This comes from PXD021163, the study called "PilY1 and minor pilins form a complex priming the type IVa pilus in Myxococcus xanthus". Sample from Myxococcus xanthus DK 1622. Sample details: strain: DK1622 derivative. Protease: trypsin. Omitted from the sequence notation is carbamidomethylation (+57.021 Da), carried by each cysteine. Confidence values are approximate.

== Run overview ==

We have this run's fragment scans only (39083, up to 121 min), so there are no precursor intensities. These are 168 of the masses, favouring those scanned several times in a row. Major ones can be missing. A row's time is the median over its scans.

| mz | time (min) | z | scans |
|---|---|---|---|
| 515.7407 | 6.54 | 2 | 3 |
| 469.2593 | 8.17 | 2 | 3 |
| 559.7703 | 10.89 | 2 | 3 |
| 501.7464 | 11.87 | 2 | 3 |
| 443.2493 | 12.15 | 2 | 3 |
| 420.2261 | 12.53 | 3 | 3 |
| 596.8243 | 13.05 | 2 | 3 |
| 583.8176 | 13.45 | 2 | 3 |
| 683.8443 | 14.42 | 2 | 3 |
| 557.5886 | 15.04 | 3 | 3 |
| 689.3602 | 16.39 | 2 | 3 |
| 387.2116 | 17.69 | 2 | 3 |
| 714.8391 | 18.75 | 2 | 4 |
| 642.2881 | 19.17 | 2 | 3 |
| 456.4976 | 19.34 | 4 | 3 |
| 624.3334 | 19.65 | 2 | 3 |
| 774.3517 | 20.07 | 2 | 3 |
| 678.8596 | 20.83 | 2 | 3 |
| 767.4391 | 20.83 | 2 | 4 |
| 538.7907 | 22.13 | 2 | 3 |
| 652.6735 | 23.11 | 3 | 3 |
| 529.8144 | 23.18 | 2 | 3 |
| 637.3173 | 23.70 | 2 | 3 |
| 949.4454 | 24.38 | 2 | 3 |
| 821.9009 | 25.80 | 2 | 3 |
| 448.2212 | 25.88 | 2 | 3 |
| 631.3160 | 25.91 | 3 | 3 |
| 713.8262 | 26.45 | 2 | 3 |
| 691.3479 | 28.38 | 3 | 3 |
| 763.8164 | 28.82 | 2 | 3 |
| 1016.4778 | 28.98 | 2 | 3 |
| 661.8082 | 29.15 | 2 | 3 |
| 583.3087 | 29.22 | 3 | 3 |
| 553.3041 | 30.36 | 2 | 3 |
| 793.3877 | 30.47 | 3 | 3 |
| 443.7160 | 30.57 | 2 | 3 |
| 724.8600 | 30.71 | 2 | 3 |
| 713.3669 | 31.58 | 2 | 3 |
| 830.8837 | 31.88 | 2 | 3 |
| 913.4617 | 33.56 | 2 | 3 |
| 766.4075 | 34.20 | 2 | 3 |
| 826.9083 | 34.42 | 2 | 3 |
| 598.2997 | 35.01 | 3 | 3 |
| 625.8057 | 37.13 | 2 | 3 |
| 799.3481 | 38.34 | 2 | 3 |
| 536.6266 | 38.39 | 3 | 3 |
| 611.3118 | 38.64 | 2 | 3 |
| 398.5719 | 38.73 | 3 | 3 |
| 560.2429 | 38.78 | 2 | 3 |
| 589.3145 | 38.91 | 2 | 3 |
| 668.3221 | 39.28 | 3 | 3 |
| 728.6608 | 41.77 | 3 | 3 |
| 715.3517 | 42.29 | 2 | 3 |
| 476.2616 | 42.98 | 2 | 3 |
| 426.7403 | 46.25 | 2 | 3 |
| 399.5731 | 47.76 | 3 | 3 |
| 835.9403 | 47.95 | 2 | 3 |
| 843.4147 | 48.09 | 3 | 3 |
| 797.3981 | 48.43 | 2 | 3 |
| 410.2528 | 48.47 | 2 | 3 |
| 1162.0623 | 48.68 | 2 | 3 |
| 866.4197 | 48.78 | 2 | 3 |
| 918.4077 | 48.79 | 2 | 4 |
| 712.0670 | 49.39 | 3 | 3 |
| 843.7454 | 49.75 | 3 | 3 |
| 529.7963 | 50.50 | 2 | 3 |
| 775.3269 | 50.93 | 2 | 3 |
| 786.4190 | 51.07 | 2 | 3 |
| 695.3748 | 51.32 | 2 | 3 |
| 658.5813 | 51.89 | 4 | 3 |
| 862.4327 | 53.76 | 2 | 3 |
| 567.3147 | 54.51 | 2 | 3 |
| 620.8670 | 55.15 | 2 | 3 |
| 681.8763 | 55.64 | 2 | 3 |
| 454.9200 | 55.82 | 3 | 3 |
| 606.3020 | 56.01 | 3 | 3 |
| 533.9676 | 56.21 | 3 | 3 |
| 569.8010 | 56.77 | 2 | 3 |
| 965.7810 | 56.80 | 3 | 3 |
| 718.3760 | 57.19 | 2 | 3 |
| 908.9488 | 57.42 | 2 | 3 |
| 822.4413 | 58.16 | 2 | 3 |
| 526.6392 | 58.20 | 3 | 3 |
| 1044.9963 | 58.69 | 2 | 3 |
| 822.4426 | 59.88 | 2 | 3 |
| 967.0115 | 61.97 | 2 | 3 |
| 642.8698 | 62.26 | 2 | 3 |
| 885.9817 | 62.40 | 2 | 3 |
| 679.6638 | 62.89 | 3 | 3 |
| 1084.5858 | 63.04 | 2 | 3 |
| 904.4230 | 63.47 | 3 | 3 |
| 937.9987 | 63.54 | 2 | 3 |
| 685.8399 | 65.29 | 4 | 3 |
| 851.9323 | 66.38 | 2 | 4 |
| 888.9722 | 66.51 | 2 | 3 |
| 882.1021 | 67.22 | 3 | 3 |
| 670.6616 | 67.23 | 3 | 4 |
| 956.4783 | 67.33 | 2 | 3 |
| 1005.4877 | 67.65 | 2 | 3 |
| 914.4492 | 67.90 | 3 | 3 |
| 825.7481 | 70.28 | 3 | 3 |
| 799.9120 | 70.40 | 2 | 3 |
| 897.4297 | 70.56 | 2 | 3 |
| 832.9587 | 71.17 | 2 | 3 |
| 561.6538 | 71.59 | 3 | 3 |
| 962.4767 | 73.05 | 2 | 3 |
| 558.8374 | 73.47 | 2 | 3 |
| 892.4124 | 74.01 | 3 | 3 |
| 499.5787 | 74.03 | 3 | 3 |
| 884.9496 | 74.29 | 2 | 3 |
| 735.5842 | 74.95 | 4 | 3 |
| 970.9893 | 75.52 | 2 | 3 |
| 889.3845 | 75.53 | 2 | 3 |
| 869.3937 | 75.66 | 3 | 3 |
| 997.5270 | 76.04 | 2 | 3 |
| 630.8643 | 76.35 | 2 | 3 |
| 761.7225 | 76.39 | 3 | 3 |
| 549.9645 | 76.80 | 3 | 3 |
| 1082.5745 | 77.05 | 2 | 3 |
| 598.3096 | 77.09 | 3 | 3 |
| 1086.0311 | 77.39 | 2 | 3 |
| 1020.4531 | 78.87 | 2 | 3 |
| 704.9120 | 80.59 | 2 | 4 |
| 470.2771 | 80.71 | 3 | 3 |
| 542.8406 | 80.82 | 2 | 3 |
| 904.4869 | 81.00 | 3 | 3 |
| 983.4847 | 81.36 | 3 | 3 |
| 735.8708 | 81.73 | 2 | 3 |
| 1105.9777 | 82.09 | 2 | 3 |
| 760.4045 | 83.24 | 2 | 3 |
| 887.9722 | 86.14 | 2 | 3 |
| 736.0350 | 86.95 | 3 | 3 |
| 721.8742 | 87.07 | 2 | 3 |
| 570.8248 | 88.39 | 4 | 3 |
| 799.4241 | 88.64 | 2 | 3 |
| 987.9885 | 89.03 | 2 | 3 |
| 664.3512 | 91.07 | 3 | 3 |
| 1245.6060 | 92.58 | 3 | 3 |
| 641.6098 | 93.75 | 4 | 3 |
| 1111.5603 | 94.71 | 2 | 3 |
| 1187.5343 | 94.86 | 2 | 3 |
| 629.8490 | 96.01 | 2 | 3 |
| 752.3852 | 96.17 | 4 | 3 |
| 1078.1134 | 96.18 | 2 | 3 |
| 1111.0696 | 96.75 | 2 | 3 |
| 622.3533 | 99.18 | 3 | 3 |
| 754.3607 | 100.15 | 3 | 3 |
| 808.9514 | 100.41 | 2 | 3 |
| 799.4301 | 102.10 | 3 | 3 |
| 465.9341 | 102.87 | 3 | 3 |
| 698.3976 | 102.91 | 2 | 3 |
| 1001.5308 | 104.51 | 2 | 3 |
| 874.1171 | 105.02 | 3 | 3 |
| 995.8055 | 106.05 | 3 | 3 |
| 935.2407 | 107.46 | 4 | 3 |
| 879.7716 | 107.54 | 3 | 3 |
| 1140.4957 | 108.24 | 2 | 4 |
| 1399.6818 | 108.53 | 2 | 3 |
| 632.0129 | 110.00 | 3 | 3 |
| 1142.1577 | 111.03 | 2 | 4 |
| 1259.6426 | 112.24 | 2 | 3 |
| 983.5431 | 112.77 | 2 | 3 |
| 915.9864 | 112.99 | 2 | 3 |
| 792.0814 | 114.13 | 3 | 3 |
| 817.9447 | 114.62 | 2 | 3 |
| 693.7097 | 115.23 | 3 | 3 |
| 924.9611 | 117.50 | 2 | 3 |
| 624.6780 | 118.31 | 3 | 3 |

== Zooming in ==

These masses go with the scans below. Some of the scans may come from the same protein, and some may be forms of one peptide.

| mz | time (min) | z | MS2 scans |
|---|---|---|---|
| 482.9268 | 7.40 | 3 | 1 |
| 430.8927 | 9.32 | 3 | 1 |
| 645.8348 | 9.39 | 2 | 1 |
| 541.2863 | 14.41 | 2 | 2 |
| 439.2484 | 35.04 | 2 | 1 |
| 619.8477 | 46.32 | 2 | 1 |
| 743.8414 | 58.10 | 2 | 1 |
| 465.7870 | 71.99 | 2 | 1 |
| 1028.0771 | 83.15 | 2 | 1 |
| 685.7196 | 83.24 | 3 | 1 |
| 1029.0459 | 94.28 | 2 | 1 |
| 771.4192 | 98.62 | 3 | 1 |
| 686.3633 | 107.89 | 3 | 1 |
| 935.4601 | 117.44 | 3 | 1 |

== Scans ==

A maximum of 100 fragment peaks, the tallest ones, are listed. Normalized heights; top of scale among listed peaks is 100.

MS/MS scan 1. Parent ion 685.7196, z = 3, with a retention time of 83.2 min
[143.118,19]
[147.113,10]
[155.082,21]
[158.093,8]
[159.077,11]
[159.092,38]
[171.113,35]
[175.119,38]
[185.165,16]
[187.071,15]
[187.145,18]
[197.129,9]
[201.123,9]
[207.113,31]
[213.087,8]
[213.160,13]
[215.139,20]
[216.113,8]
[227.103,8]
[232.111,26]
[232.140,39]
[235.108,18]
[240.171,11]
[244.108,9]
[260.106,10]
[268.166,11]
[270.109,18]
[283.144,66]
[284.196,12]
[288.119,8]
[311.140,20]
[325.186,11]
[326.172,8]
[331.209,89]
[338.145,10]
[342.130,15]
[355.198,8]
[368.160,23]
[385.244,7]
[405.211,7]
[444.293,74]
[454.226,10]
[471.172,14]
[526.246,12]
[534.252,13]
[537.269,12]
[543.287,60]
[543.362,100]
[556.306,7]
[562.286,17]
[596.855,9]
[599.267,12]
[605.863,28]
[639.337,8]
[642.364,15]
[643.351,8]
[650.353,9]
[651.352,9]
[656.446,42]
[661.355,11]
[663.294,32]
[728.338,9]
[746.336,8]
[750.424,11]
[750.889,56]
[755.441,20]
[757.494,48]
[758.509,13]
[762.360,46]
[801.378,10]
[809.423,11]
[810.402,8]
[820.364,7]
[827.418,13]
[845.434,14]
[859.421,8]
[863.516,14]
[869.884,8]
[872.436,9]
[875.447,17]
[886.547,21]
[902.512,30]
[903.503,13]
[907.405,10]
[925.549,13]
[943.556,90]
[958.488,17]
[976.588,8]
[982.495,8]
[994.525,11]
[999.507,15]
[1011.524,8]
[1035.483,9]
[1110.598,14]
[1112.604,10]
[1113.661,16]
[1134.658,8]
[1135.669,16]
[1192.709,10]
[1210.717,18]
Top hit: VALTGNTTSPGIGETLVLVGR
Conf.: confident
Runners-up: none in contention
Ion assignments: [(543.362, "y5"), (943.556, "y9"), (331.209, "y3"), (444.293, "y4"), (757.494, "y7"), (656.446, "y6"), (232.140, "y2"), (175.119, "y1"), (171.113, "b2"), (605.863, "y12^2"), (155.082, "internal PG"), (215.139, "internal LT"), (143.118, "a2"), (187.145, "internal LT-CO"), (1210.717, "y12"), (270.109, "internal GET-H2O"), (1113.661, "y11"), (185.165, "internal LV-CO"), (187.071, "internal GE"), (999.507, "b11"), (845.434, "b9"), (827.418, "b9-H2O"), (925.549, "y9-H2O"), (213.160, "internal LV"), (284.196, "b3"), (750.424, "y15^2"), (159.077, "internal TG"), (268.166, "internal PGI"), (325.186, "internal PGIG"), (454.226, "internal PGIGE"), (1192.709, "y12-H2O"), (1112.604, "b12"), (197.129, "internal LT-H2O"), (596.855, "y12-H2O^2"), (355.198, "internal SPGI"), (982.495, "b11-NH3"), (158.093, "y1-NH3"), (288.119, "internal GET"), (385.244, "b4"), (556.306, "b6")]
Probable co-eluting peptide: FYGWPEDEKFLVPDGVR (3+, m/z 685.34): b2 311.140, b3 368.160, y5 543.287, y7 755.441, y8 902.512

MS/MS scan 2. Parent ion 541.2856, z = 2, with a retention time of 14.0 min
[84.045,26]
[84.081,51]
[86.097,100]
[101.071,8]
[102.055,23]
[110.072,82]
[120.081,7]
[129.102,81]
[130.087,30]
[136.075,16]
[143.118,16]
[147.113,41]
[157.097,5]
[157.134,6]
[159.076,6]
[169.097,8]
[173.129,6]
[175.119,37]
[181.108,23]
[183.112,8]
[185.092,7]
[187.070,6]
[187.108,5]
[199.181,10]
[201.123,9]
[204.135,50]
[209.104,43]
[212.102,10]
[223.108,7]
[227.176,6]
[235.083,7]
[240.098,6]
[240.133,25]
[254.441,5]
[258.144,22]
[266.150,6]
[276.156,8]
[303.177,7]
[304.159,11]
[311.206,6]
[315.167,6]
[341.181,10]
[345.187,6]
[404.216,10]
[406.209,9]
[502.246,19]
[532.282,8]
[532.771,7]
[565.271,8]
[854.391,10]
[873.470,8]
Top hit: HADQLIAEGK
Conf.: confident
Runners-up: none in contention
Ion assignments: [(86.097, "L/I immonium"), (110.072, "H immonium"), (129.102, "y1-H2O"), (84.081, "K-NH3 immonium"), (204.135, "y2"), (209.104, "b2"), (147.113, "y1"), (130.087, "y1-NH3"), (84.045, "E-H2O immonium"), (102.055, "E immonium"), (181.108, "a2"), (199.181, "internal LI-CO"), (404.216, "y4"), (873.470, "y8"), (565.271, "b5"), (532.282, "p-H2O^2"), (101.071, "Q immonium"), (532.771, "p-NH3^2"), (227.176, "internal LI"), (315.167, "y3-H2O"), (159.076, "internal AD-CO"), (187.070, "internal AD"), (187.108, "y2-NH3")]

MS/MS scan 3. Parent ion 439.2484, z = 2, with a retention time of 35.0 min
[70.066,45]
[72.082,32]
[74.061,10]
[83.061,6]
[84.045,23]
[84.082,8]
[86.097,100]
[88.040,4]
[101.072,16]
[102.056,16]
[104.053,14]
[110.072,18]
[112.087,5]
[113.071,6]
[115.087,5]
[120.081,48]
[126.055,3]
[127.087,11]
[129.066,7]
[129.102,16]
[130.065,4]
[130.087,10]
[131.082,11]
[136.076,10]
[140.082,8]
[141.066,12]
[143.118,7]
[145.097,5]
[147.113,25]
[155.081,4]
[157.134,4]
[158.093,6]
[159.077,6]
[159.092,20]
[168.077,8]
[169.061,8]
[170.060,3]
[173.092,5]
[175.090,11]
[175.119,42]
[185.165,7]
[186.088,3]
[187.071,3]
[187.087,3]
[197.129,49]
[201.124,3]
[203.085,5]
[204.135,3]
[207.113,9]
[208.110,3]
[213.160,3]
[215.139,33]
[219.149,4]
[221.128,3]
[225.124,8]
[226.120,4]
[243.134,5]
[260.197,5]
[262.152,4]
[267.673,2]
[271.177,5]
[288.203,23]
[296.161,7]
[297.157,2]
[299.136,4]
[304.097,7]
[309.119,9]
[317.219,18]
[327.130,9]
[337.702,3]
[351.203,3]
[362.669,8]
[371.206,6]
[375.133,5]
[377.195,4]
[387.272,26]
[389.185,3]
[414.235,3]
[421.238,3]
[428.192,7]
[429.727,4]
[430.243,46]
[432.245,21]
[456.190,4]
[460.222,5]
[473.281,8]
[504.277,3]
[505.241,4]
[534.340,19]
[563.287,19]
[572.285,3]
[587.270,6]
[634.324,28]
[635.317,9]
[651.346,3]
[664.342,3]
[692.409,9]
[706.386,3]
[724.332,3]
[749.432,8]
Top hit: QGGTFVLR
Conf.: confident
Runners-up: none in contention
Ion assignments: [(86.097, "L/I immonium"), (120.081, "F immonium"), (430.243, "p-H2O^2"), (175.119, "y1"), (72.082, "V immonium"), (387.272, "y3"), (288.203, "y2"), (84.045, "Q-NH3 immonium"), (534.340, "y4"), (101.072, "a1"), (74.061, "T immonium"), (692.409, "y6"), (327.130, "b4-NH3"), (749.432, "y7"), (169.061, "b2-NH3"), (168.077, "b2-H2O"), (158.093, "a2"), (112.087, "R-NH3 immonium"), (271.177, "y2-NH3"), (337.702, "y6-H2O^2"), (572.285, "b6-H2O"), (186.088, "b2"), (267.673, "y4^2")]
Probable co-eluting peptide: ELAMDGIK (2+, m/z 438.73): y1 147.113, b2 243.134, y2 260.197, y3 317.219, y4 432.245, y5 563.287, y6 634.324

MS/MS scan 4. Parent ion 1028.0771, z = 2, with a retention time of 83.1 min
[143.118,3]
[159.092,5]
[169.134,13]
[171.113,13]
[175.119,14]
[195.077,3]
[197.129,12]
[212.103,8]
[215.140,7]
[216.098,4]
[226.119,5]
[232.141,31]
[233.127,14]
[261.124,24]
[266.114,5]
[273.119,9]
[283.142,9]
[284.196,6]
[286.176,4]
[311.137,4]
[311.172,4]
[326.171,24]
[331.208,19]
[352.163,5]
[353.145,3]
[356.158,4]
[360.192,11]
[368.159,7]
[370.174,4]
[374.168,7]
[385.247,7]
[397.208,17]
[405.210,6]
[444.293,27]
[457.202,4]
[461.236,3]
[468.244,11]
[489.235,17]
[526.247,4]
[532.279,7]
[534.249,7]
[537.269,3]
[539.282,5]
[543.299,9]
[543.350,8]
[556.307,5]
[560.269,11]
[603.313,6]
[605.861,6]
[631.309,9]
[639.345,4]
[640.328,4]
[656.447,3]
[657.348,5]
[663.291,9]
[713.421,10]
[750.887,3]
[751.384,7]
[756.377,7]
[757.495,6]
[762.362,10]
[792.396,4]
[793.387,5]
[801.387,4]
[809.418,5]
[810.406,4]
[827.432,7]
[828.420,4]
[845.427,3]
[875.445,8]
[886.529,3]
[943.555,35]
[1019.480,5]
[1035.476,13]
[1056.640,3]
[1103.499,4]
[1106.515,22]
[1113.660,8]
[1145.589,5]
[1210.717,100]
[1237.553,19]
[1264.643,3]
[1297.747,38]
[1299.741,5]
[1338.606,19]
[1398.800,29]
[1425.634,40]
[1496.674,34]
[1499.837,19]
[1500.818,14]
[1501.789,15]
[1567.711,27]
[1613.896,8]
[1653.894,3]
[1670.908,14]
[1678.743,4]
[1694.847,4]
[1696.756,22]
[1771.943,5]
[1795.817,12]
Same neutral mass as scan 1, in a different charge state and at about the same time. Shared peaks include scan 1's y3, y4, y6, y7, y9, y11, y12 and y12^2.
Top hit: VALTGNTTSPGIGETLVLVGR
Conf.: confident
Runners-up: none in contention
Ion assignments: [(1210.717, "y12"), (1297.747, "y13"), (943.555, "y9"), (232.141, "y2"), (1398.800, "y14"), (444.293, "y4"), (1499.837, "y15"), (331.208, "y3"), (175.119, "y1"), (1670.908, "y17"), (171.113, "b2"), (273.119, "internal TGN"), (1113.660, "y11"), (1613.896, "y16"), (827.432, "b9-H2O"), (374.168, "internal TGNT"), (385.247, "b4"), (284.196, "b3"), (757.495, "y7"), (605.861, "y12^2"), (1771.943, "y18"), (556.307, "b6"), (539.282, "b6-NH3"), (657.348, "b7"), (640.328, "b7-NH3"), (286.176, "internal ALT"), (828.420, "b9-NH3"), (639.345, "b7-H2O"), (1653.894, "y17-NH3"), (1056.640, "y10"), (845.427, "b9"), (886.529, "y8"), (143.118, "a2"), (656.447, "y6")]
Probable co-eluting peptide: YPVEAASTMACIVEETER (2+, m/z 1028.47): b2 261.124, b3 360.192, y3 405.210, b4 489.235, y4 534.249, b5 560.269, b6 631.309, y5 663.291, y6 762.362, y7 875.445, y8 1035.476, y9 1106.515, y10 1237.553, y11 1338.606, y12 1425.634, y13 1496.674, y14 1567.711, y15 1696.756, y16 1795.817

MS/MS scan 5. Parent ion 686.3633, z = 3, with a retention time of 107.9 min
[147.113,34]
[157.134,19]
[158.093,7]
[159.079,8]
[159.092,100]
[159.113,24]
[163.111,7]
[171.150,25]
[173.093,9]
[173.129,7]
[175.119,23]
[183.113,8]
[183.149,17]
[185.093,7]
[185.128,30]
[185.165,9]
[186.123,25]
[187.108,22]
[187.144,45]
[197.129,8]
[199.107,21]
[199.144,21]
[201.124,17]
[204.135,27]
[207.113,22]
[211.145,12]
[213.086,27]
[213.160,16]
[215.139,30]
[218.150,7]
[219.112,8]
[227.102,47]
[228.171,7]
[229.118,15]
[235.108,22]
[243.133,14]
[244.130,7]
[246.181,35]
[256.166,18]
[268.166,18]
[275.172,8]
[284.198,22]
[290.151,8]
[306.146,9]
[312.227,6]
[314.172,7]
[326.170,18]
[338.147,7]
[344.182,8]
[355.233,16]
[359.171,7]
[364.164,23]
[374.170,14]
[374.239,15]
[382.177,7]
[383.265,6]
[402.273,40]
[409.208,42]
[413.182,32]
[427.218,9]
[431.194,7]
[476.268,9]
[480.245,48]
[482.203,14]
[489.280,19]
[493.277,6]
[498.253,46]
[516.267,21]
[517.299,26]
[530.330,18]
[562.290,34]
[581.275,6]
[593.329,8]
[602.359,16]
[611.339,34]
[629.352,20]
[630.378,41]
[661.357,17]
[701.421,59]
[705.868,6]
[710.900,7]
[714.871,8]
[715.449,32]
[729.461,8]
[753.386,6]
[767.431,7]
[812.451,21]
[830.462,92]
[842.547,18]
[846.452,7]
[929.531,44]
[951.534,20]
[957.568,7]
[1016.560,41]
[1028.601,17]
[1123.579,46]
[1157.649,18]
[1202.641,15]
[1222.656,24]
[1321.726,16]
Top hit: ETLTALPEWSVEALDGVVK
Conf.: confident
Runners-up: none in contention
Ion assignments: [(159.092, "W immonium"), (830.462, "y8"), (701.421, "y7"), (498.253, "b5-H2O"), (929.531, "y9"), (1016.560, "y10"), (630.378, "y6"), (402.273, "y4"), (246.181, "y2"), (611.339, "b6-H2O"), (147.113, "y1"), (413.182, "internal PEW"), (213.086, "b2-H2O"), (517.299, "y5"), (812.451, "y8-H2O"), (516.267, "b5"), (629.352, "b6"), (256.166, "internal GVV"), (326.170, "b3-H2O"), (1202.641, "y11"), (427.218, "b4-H2O"), (344.182, "b3"), (714.871, "y13^2"), (228.171, "y2-H2O"), (314.172, "internal EAL"), (173.129, "y3^2"), (705.868, "y13-H2O^2")]
Probable co-eluting peptide: FSFAALVVVGDGAGHVGVGLGK (3+, m/z 686.38): y2 204.135, b2 235.108, y4 374.239, b3 382.177, y6 530.330, y11 951.534, y13 1123.579, y14 1222.656, y15 1321.726

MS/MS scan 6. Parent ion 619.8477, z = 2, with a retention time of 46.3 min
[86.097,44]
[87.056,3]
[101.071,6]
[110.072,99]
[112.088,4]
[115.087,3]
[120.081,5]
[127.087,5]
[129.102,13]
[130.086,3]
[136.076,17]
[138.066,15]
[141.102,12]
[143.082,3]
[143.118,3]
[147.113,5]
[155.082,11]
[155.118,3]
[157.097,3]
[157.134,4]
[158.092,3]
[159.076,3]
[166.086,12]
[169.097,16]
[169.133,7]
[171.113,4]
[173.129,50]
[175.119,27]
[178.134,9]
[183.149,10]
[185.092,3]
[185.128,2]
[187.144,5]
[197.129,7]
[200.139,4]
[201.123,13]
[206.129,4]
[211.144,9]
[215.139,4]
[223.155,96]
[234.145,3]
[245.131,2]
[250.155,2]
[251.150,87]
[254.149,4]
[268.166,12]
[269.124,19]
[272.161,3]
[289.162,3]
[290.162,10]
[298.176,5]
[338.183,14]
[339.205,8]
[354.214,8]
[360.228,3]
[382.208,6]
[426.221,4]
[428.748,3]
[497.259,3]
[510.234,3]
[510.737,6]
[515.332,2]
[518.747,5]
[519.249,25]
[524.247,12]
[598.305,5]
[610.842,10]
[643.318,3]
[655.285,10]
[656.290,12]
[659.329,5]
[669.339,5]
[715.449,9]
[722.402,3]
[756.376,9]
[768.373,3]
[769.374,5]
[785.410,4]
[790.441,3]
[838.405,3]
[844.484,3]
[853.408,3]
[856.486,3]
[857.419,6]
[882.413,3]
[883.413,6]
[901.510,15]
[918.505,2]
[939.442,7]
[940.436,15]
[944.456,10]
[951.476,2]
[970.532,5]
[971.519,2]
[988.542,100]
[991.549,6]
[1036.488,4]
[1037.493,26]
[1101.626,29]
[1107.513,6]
Top hit: HLSGESLNLLR
Conf.: confident
Runners-up: none in contention
Ion assignments: [(988.542, "y9"), (110.072, "H immonium"), (223.155, "a2"), (251.150, "b2"), (173.129, "internal LS-CO"), (86.097, "L/I immonium"), (1101.626, "y10"), (175.119, "y1"), (901.510, "y8"), (338.183, "b3"), (201.123, "internal LS"), (524.247, "b5"), (610.842, "p-H2O^2"), (715.449, "y6"), (970.532, "y9-H2O"), (112.088, "R-NH3 immonium"), (158.092, "y1-NH3"), (838.405, "b8"), (87.056, "N immonium"), (844.484, "y7"), (971.519, "y9-NH3"), (515.332, "y4")]
Probable co-eluting peptide: APVAISPLYSTSATAHGGR (3+, m/z 619.33): b2 169.097, b3 268.166, y3 289.162, b4 339.205, y4 426.221, y5 497.259, y6 598.305, y7 669.339, y8 756.376, y9 857.419, y10 944.456, y11 1107.513

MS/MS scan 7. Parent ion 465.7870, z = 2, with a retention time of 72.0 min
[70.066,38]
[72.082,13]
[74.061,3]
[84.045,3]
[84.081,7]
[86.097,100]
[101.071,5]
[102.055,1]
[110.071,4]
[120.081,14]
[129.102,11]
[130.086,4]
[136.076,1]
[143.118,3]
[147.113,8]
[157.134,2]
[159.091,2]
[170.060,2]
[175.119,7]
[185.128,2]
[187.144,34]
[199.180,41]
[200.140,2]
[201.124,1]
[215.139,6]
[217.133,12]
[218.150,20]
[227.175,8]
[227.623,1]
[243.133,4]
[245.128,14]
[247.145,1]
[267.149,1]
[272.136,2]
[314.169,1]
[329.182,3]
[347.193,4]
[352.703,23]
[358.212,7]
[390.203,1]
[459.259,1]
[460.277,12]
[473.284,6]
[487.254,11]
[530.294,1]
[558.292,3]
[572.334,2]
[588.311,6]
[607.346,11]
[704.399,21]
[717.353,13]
Top hit: LLPFLEAK
Conf.: confident
Runners-up: none in contention
Ion assignments: [(86.097, "L/I immonium"), (199.180, "a2"), (70.066, "P immonium"), (352.703, "y6^2"), (704.399, "y6"), (218.150, "y2"), (120.081, "F immonium"), (245.128, "internal PF"), (217.133, "internal PF-CO"), (460.277, "y4"), (607.346, "y5"), (129.102, "y1-H2O"), (487.254, "internal PFLE"), (147.113, "y1"), (227.175, "b2"), (358.212, "internal LPF"), (84.081, "K-NH3 immonium"), (215.139, "internal LE-CO"), (347.193, "y3"), (130.086, "y1-NH3"), (243.133, "internal LE"), (558.292, "internal PFLEA"), (329.182, "y3-H2O"), (84.045, "E-H2O immonium"), (200.140, "y2-H2O"), (102.055, "E immonium"), (314.169, "internal LEA"), (390.203, "internal FLE"), (201.124, "y2-NH3")]

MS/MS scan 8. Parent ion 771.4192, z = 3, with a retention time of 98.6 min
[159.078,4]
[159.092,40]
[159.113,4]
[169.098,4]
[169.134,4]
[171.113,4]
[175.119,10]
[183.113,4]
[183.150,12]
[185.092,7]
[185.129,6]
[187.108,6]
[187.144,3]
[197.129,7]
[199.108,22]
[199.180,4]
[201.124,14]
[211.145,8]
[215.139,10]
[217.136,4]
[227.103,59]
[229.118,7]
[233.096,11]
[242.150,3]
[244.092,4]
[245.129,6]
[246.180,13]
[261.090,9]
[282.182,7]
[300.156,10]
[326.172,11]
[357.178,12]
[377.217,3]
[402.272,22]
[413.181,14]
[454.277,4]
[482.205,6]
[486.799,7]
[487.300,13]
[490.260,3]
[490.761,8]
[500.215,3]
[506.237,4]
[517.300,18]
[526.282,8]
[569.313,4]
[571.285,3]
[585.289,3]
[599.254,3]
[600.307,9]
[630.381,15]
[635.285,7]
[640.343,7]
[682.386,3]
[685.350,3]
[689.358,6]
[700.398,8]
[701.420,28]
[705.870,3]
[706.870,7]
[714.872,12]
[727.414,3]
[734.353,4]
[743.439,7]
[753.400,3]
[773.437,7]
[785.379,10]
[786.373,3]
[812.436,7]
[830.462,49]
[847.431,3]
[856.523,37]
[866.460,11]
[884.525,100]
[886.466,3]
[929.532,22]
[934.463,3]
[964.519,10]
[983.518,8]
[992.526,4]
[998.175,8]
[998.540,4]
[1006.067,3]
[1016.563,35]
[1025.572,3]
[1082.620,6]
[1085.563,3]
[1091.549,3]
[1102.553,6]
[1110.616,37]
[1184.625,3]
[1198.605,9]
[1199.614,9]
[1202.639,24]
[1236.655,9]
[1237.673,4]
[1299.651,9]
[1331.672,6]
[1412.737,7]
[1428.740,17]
Relative to scan 5, the neutral mass is about 255.17 Da heavier. The peaks in common include that scan's y5, y6, y7, y8, y9, y10, y11 and y13^2. Shifted by that mass: scan 5's b6 to 884.525 (b8 here).
Top hit: VRETLTALPEWSVEALDGVVK
Conf.: confident
Runners-up: none in contention
Ion assignments: [(884.525, "b8"), (227.103, "internal PE"), (830.462, "y8"), (159.092, "W immonium"), (1110.616, "b10"), (856.523, "a8"), (1016.563, "y10"), (701.420, "y7"), (1202.639, "y11"), (929.532, "y9"), (199.108, "internal PE-CO"), (402.272, "y4"), (517.300, "y5"), (1428.740, "y13"), (630.381, "y6"), (201.124, "internal VE-CO"), (413.181, "internal PEW"), (246.180, "y2"), (714.872, "y13^2"), (357.178, "internal ALDG"), (183.150, "internal LP-CO"), (964.519, "y18^2"), (215.139, "internal TL"), (300.156, "internal VEA"), (211.145, "internal LP"), (700.398, "b6"), (229.118, "internal VE"), (197.129, "internal TL-H2O"), (282.182, "internal ALP"), (640.343, "b11-NH3^2"), (185.129, "internal AL"), (1082.620, "a10"), (187.108, "internal SV"), (1331.672, "y12"), (998.540, "y10-H2O"), (169.098, "internal SV-H2O"), (159.113, "internal SV-CO"), (1184.625, "y11-H2O"), (705.870, "y13-H2O^2"), (682.386, "b6-H2O"), (500.215, "internal PEWS"), (377.217, "b7-H2O^2"), (187.144, "internal TL-CO")]

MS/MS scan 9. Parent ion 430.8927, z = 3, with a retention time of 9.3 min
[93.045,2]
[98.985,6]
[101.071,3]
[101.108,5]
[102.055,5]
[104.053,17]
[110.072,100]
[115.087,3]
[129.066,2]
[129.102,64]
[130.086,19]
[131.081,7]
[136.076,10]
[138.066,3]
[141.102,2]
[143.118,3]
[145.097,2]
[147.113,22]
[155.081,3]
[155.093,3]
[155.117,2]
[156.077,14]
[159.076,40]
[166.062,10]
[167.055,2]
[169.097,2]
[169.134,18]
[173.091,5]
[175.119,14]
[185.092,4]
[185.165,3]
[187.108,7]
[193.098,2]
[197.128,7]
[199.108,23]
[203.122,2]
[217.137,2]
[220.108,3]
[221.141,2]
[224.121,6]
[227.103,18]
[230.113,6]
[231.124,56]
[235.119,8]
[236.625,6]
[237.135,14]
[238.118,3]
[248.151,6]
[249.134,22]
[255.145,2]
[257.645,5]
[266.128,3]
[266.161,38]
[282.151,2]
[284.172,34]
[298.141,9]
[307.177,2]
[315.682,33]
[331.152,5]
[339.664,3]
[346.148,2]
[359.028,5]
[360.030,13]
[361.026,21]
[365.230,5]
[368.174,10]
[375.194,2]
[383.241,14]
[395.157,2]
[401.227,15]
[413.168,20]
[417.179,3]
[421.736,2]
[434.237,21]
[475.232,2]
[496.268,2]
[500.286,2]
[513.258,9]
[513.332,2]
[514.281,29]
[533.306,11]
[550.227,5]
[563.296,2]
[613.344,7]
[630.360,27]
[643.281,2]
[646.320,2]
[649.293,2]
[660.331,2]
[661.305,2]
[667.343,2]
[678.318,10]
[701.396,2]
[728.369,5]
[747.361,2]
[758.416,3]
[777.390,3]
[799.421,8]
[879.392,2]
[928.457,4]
Top hit: KHPEADVMVHK
Conf.: confident
Runners-up: none in contention
Ion assignments: [(110.072, "H immonium"), (129.102, "y1-H2O"), (266.161, "b2"), (284.172, "y2"), (514.281, "y4"), (147.113, "y1"), (249.134, "b2-NH3"), (413.168, "internal PEAD"), (130.086, "y1-NH3"), (104.053, "M immonium"), (383.241, "y3"), (678.318, "b6"), (368.174, "internal MVH"), (513.258, "y9^2"), (298.141, "internal PEA"), (799.421, "y7"), (613.344, "y5"), (248.151, "b2-H2O"), (102.055, "E immonium"), (257.645, "y4^2"), (331.152, "b6-NH3^2"), (365.230, "y3-H2O"), (101.108, "a1"), (928.457, "y8"), (417.179, "internal ADVM"), (777.390, "b7"), (339.664, "b6^2"), (238.118, "b4-NH3^2"), (307.177, "y5^2"), (282.151, "b5^2"), (563.296, "b5"), (475.232, "b4-NH3"), (496.268, "y4-H2O")]

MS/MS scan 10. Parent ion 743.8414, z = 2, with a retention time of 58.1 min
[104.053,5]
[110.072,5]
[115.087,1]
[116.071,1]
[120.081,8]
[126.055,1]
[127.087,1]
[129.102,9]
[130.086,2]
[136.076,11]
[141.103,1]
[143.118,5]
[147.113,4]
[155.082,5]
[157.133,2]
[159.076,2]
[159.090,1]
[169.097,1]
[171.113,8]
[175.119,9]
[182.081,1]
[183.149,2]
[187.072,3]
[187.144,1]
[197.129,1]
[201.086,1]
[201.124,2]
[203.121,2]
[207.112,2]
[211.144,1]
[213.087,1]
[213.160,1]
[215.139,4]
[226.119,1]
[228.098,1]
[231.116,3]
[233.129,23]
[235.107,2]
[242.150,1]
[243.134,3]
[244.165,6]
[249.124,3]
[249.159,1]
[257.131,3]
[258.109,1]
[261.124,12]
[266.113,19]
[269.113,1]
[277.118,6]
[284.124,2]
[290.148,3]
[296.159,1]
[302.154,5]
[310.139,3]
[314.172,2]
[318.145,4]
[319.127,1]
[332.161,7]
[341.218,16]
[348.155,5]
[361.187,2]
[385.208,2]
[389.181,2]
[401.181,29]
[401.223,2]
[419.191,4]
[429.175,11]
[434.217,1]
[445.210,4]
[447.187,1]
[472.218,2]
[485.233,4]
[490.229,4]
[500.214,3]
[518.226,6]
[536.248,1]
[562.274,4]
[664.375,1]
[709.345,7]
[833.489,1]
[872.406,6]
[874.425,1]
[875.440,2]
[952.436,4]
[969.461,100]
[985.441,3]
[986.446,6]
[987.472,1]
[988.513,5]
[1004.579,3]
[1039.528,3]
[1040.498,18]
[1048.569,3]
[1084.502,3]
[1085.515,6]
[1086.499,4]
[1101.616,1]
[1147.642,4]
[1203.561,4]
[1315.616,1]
Top hit: EGPYAPYFQMQR
Conf.: confident
Runners-up: none in contention
Ion assignments: [(969.461, "y7"), (233.129, "internal PY-CO"), (266.113, "b3-H2O"), (1040.498, "y8"), (261.124, "internal PY"), (136.076, "Y immonium"), (429.175, "b4-H2O"), (175.119, "y1"), (120.081, "F immonium"), (332.161, "internal PYA"), (709.345, "y5"), (872.406, "y6"), (518.226, "b5"), (104.053, "M immonium"), (155.082, "internal GP"), (490.229, "a5"), (485.233, "y7^2"), (952.436, "y7-NH3"), (1203.561, "y9"), (419.191, "a4"), (318.145, "internal GPY"), (562.274, "y4"), (500.214, "b5-H2O"), (187.072, "b2"), (389.181, "internal GPYA"), (159.076, "a2"), (235.107, "internal YA"), (284.124, "b3"), (207.112, "internal YA-CO"), (536.248, "internal PYFQ"), (434.217, "y3"), (447.187, "b4"), (169.097, "internal AP"), (127.087, "internal GP-CO"), (141.103, "internal AP-CO")]

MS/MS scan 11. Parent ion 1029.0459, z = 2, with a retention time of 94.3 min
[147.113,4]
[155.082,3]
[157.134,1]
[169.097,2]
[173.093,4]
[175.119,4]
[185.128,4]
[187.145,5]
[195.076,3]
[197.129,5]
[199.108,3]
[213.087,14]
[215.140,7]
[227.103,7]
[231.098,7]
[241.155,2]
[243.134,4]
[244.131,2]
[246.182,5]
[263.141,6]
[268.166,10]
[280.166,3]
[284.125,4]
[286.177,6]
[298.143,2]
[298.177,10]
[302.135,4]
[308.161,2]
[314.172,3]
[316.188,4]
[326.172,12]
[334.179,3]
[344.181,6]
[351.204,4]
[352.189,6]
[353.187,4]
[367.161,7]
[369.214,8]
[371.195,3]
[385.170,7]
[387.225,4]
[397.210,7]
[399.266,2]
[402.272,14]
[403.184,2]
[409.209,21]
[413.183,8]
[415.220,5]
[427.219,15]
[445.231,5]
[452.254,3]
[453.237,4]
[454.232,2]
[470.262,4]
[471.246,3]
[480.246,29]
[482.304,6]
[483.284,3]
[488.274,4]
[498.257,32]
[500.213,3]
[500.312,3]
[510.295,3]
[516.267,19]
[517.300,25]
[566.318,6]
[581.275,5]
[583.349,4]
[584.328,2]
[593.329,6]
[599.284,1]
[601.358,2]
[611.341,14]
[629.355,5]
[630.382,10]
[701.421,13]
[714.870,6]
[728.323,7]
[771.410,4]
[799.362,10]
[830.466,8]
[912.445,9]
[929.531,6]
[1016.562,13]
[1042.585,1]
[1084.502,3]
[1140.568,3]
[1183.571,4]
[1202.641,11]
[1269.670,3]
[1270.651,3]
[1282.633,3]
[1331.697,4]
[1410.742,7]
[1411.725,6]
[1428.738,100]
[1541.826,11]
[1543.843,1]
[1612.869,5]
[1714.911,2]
The same neutral mass as scan 5, in a different charge state, but 14 min earlier. Shared peaks include scan 5's y5, y6, y7, y8, y9, y10, y11 and y13^2.
Top hit: ETLTALPEWSVEALDGVVK
Conf.: confident
Runners-up: none in contention
Ion assignments: [(1428.738, "y13"), (498.257, "b5-H2O"), (517.300, "y5"), (516.267, "b5"), (427.219, "b4-H2O"), (402.272, "y4"), (213.087, "b2-H2O"), (611.341, "b6-H2O"), (1016.562, "y10"), (701.421, "y7"), (326.172, "b3-H2O"), (1541.826, "y14"), (1202.641, "y11"), (630.382, "y6"), (268.166, "internal LTA-H2O"), (830.466, "y8"), (413.183, "internal PEW"), (215.140, "internal TL"), (1410.742, "y13-H2O"), (231.098, "b2"), (728.323, "internal PEWSVE"), (227.103, "internal PE"), (286.177, "internal LTA"), (1411.725, "y13-NH3"), (714.870, "y13^2"), (344.181, "b3"), (929.531, "y9"), (1612.869, "y15"), (187.145, "internal TL-CO"), (197.129, "internal TL-H2O"), (246.182, "y2"), (629.355, "b6"), (445.231, "b4"), (387.225, "internal TLTA"), (173.093, "internal TA"), (147.113, "y1"), (185.128, "internal AL"), (771.410, "y14^2"), (1331.697, "y12"), (316.188, "a3"), (488.274, "a5"), (199.108, "internal PE-CO"), (371.195, "internal DGVV"), (500.213, "internal PEWS"), (314.172, "internal EAL"), (155.082, "internal TA-H2O"), (601.358, "a6"), (599.284, "internal PEWSV"), (157.134, "internal AL-CO")]

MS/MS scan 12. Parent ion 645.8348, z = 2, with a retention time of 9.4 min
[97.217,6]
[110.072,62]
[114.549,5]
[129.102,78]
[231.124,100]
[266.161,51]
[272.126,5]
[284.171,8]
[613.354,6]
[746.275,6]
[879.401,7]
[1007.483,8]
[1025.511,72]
Same neutral mass as scan 9, in a different charge state and at about the same time. Recurring here: that scan's b2, y2 and y5.
Top hit: KHPEADVMVHK
Conf.: fairly confident
Runners-up: none in contention
Ion assignments: [(129.102, "y1-H2O"), (1025.511, "y9"), (110.072, "H immonium"), (266.161, "b2"), (284.171, "y2"), (613.354, "y5")]

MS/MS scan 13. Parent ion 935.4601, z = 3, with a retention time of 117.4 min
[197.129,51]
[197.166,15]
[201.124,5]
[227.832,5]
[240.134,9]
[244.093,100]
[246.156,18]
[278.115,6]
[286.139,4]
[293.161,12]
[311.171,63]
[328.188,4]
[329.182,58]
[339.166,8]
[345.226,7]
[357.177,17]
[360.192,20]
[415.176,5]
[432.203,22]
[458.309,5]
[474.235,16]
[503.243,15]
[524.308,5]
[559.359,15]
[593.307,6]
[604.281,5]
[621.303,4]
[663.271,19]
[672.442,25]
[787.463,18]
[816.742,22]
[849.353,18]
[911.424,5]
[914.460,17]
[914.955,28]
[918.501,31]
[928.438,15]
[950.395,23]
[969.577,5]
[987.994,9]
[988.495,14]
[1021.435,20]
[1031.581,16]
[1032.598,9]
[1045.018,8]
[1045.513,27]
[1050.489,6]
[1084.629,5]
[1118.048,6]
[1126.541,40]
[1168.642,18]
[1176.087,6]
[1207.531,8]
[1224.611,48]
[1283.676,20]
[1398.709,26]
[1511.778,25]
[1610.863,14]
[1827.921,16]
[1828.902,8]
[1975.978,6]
Top hit: ADGIPVYNFGCVIDDHLMDITLVAR
Conf.: confident
Runners-up: none in contention
Ion assignments: [(244.093, "b3"), (329.182, "a4"), (197.129, "internal PV"), (1224.611, "y21^2"), (1126.541, "y19^2"), (918.501, "y8"), (914.955, "y16^2 iso1"), (1398.709, "y12"), (672.442, "y6"), (1511.778, "y13"), (360.192, "internal PVY"), (1283.676, "y11"), (1168.642, "y10"), (787.463, "y7"), (246.156, "y2"), (914.460, "y16^2"), (357.177, "b4"), (1031.581, "y9"), (474.235, "internal PVYN"), (1827.921, "y16"), (559.359, "y5"), (1610.863, "y14"), (988.495, "y17^2 iso1"), (987.994, "y17^2"), (339.166, "b4-H2O"), (1045.018, "y18^2"), (345.226, "y3"), (1176.087, "y20^2"), (1118.048, "y19-NH3^2"), (278.115, "internal YN"), (458.309, "y4"), (621.303, "internal PVYNF"), (286.139, "internal DGI"), (328.188, "internal VID")]

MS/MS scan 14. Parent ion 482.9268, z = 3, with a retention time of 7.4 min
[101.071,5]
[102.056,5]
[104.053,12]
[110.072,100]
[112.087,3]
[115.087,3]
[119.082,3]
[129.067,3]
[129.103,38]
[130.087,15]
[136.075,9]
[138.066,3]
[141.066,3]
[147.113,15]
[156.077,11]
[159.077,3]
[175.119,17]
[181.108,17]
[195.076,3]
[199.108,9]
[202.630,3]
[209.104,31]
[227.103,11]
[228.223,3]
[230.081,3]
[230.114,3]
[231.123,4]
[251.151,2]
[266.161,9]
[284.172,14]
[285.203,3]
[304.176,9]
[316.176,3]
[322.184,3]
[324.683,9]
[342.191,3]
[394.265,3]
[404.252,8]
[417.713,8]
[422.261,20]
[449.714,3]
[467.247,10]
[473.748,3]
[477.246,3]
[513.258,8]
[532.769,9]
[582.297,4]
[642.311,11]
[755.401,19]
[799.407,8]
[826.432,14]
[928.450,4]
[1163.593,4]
Against scan 9, the neutral mass is about 156.10 Da heavier. Recurring here: that scan's y1, y2, y7, y8 and y9^2. Moved by the same mass, divided by the ion's charge: that scan's b2 to 422.261 (b3 here), b6^2 to 417.713 (b7^2 here).
Top hit: RKHPEADVMVHK
Conf.: confident
Runners-up: none in contention
Ion assignments: [(110.072, "H immonium"), (129.103, "y1-H2O"), (422.261, "b3"), (147.113, "y1"), (130.087, "y1-NH3"), (284.172, "y2"), (104.053, "M immonium"), (642.311, "b11-NH3^2"), (227.103, "internal PE"), (467.247, "b8^2"), (266.161, "y2-H2O"), (532.769, "b9^2"), (199.108, "internal PE-CO"), (324.683, "b5^2"), (513.258, "y9^2"), (799.407, "y7"), (417.713, "b7^2"), (404.252, "b3-H2O"), (102.056, "E immonium"), (582.297, "b10^2"), (1163.593, "b10"), (928.450, "y8"), (285.203, "b2"), (394.265, "a3"), (112.087, "R-NH3 immonium"), (477.246, "p-NH3^3"), (202.630, "b3-H2O^2"), (251.151, "b4-H2O^2")]

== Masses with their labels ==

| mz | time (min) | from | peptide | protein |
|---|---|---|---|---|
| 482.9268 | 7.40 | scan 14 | RKHPEADVMVHK | gltX |
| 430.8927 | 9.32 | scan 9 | KHPEADVMVHK | gltX |
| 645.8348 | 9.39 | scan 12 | KHPEADVMVHK | gltX |
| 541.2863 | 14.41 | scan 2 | HADQLIAEGK | gltX |
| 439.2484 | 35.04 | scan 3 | QGGTFVLR | gltX |
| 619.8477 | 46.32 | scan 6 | HLSGESLNLLR | gltX |
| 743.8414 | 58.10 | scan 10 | EGPYAPYFQMQR | gltX |
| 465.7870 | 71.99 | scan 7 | LLPFLEAK | gltX |
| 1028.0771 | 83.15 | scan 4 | VALTGNTTSPGIGETLVLVGR | gltX |
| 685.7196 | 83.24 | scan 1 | VALTGNTTSPGIGETLVLVGR | gltX |
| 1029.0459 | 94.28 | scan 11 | ETLTALPEWSVEALDGVVK | gltX |
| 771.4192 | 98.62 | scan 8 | VRETLTALPEWSVEALDGVVK | gltX |
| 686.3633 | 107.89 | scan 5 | ETLTALPEWSVEALDGVVK | gltX |
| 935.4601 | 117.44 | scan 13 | ADGIPVYNFGCVIDDHLMDITLVAR | gltX |

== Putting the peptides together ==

- Scans 1, 2, 3, 4, 5, 6, 7, 8, 9, 10, 11, 12, 13 and 14: 11 peptides of Glutamate--tRNA ligase (gltX, Q1D8Y1). These scans cover residues 35-42, 77-88, 95-104, 188-212, 254-265, 337-344, 394-404, 406-426 and 445-465 of its 479 residues.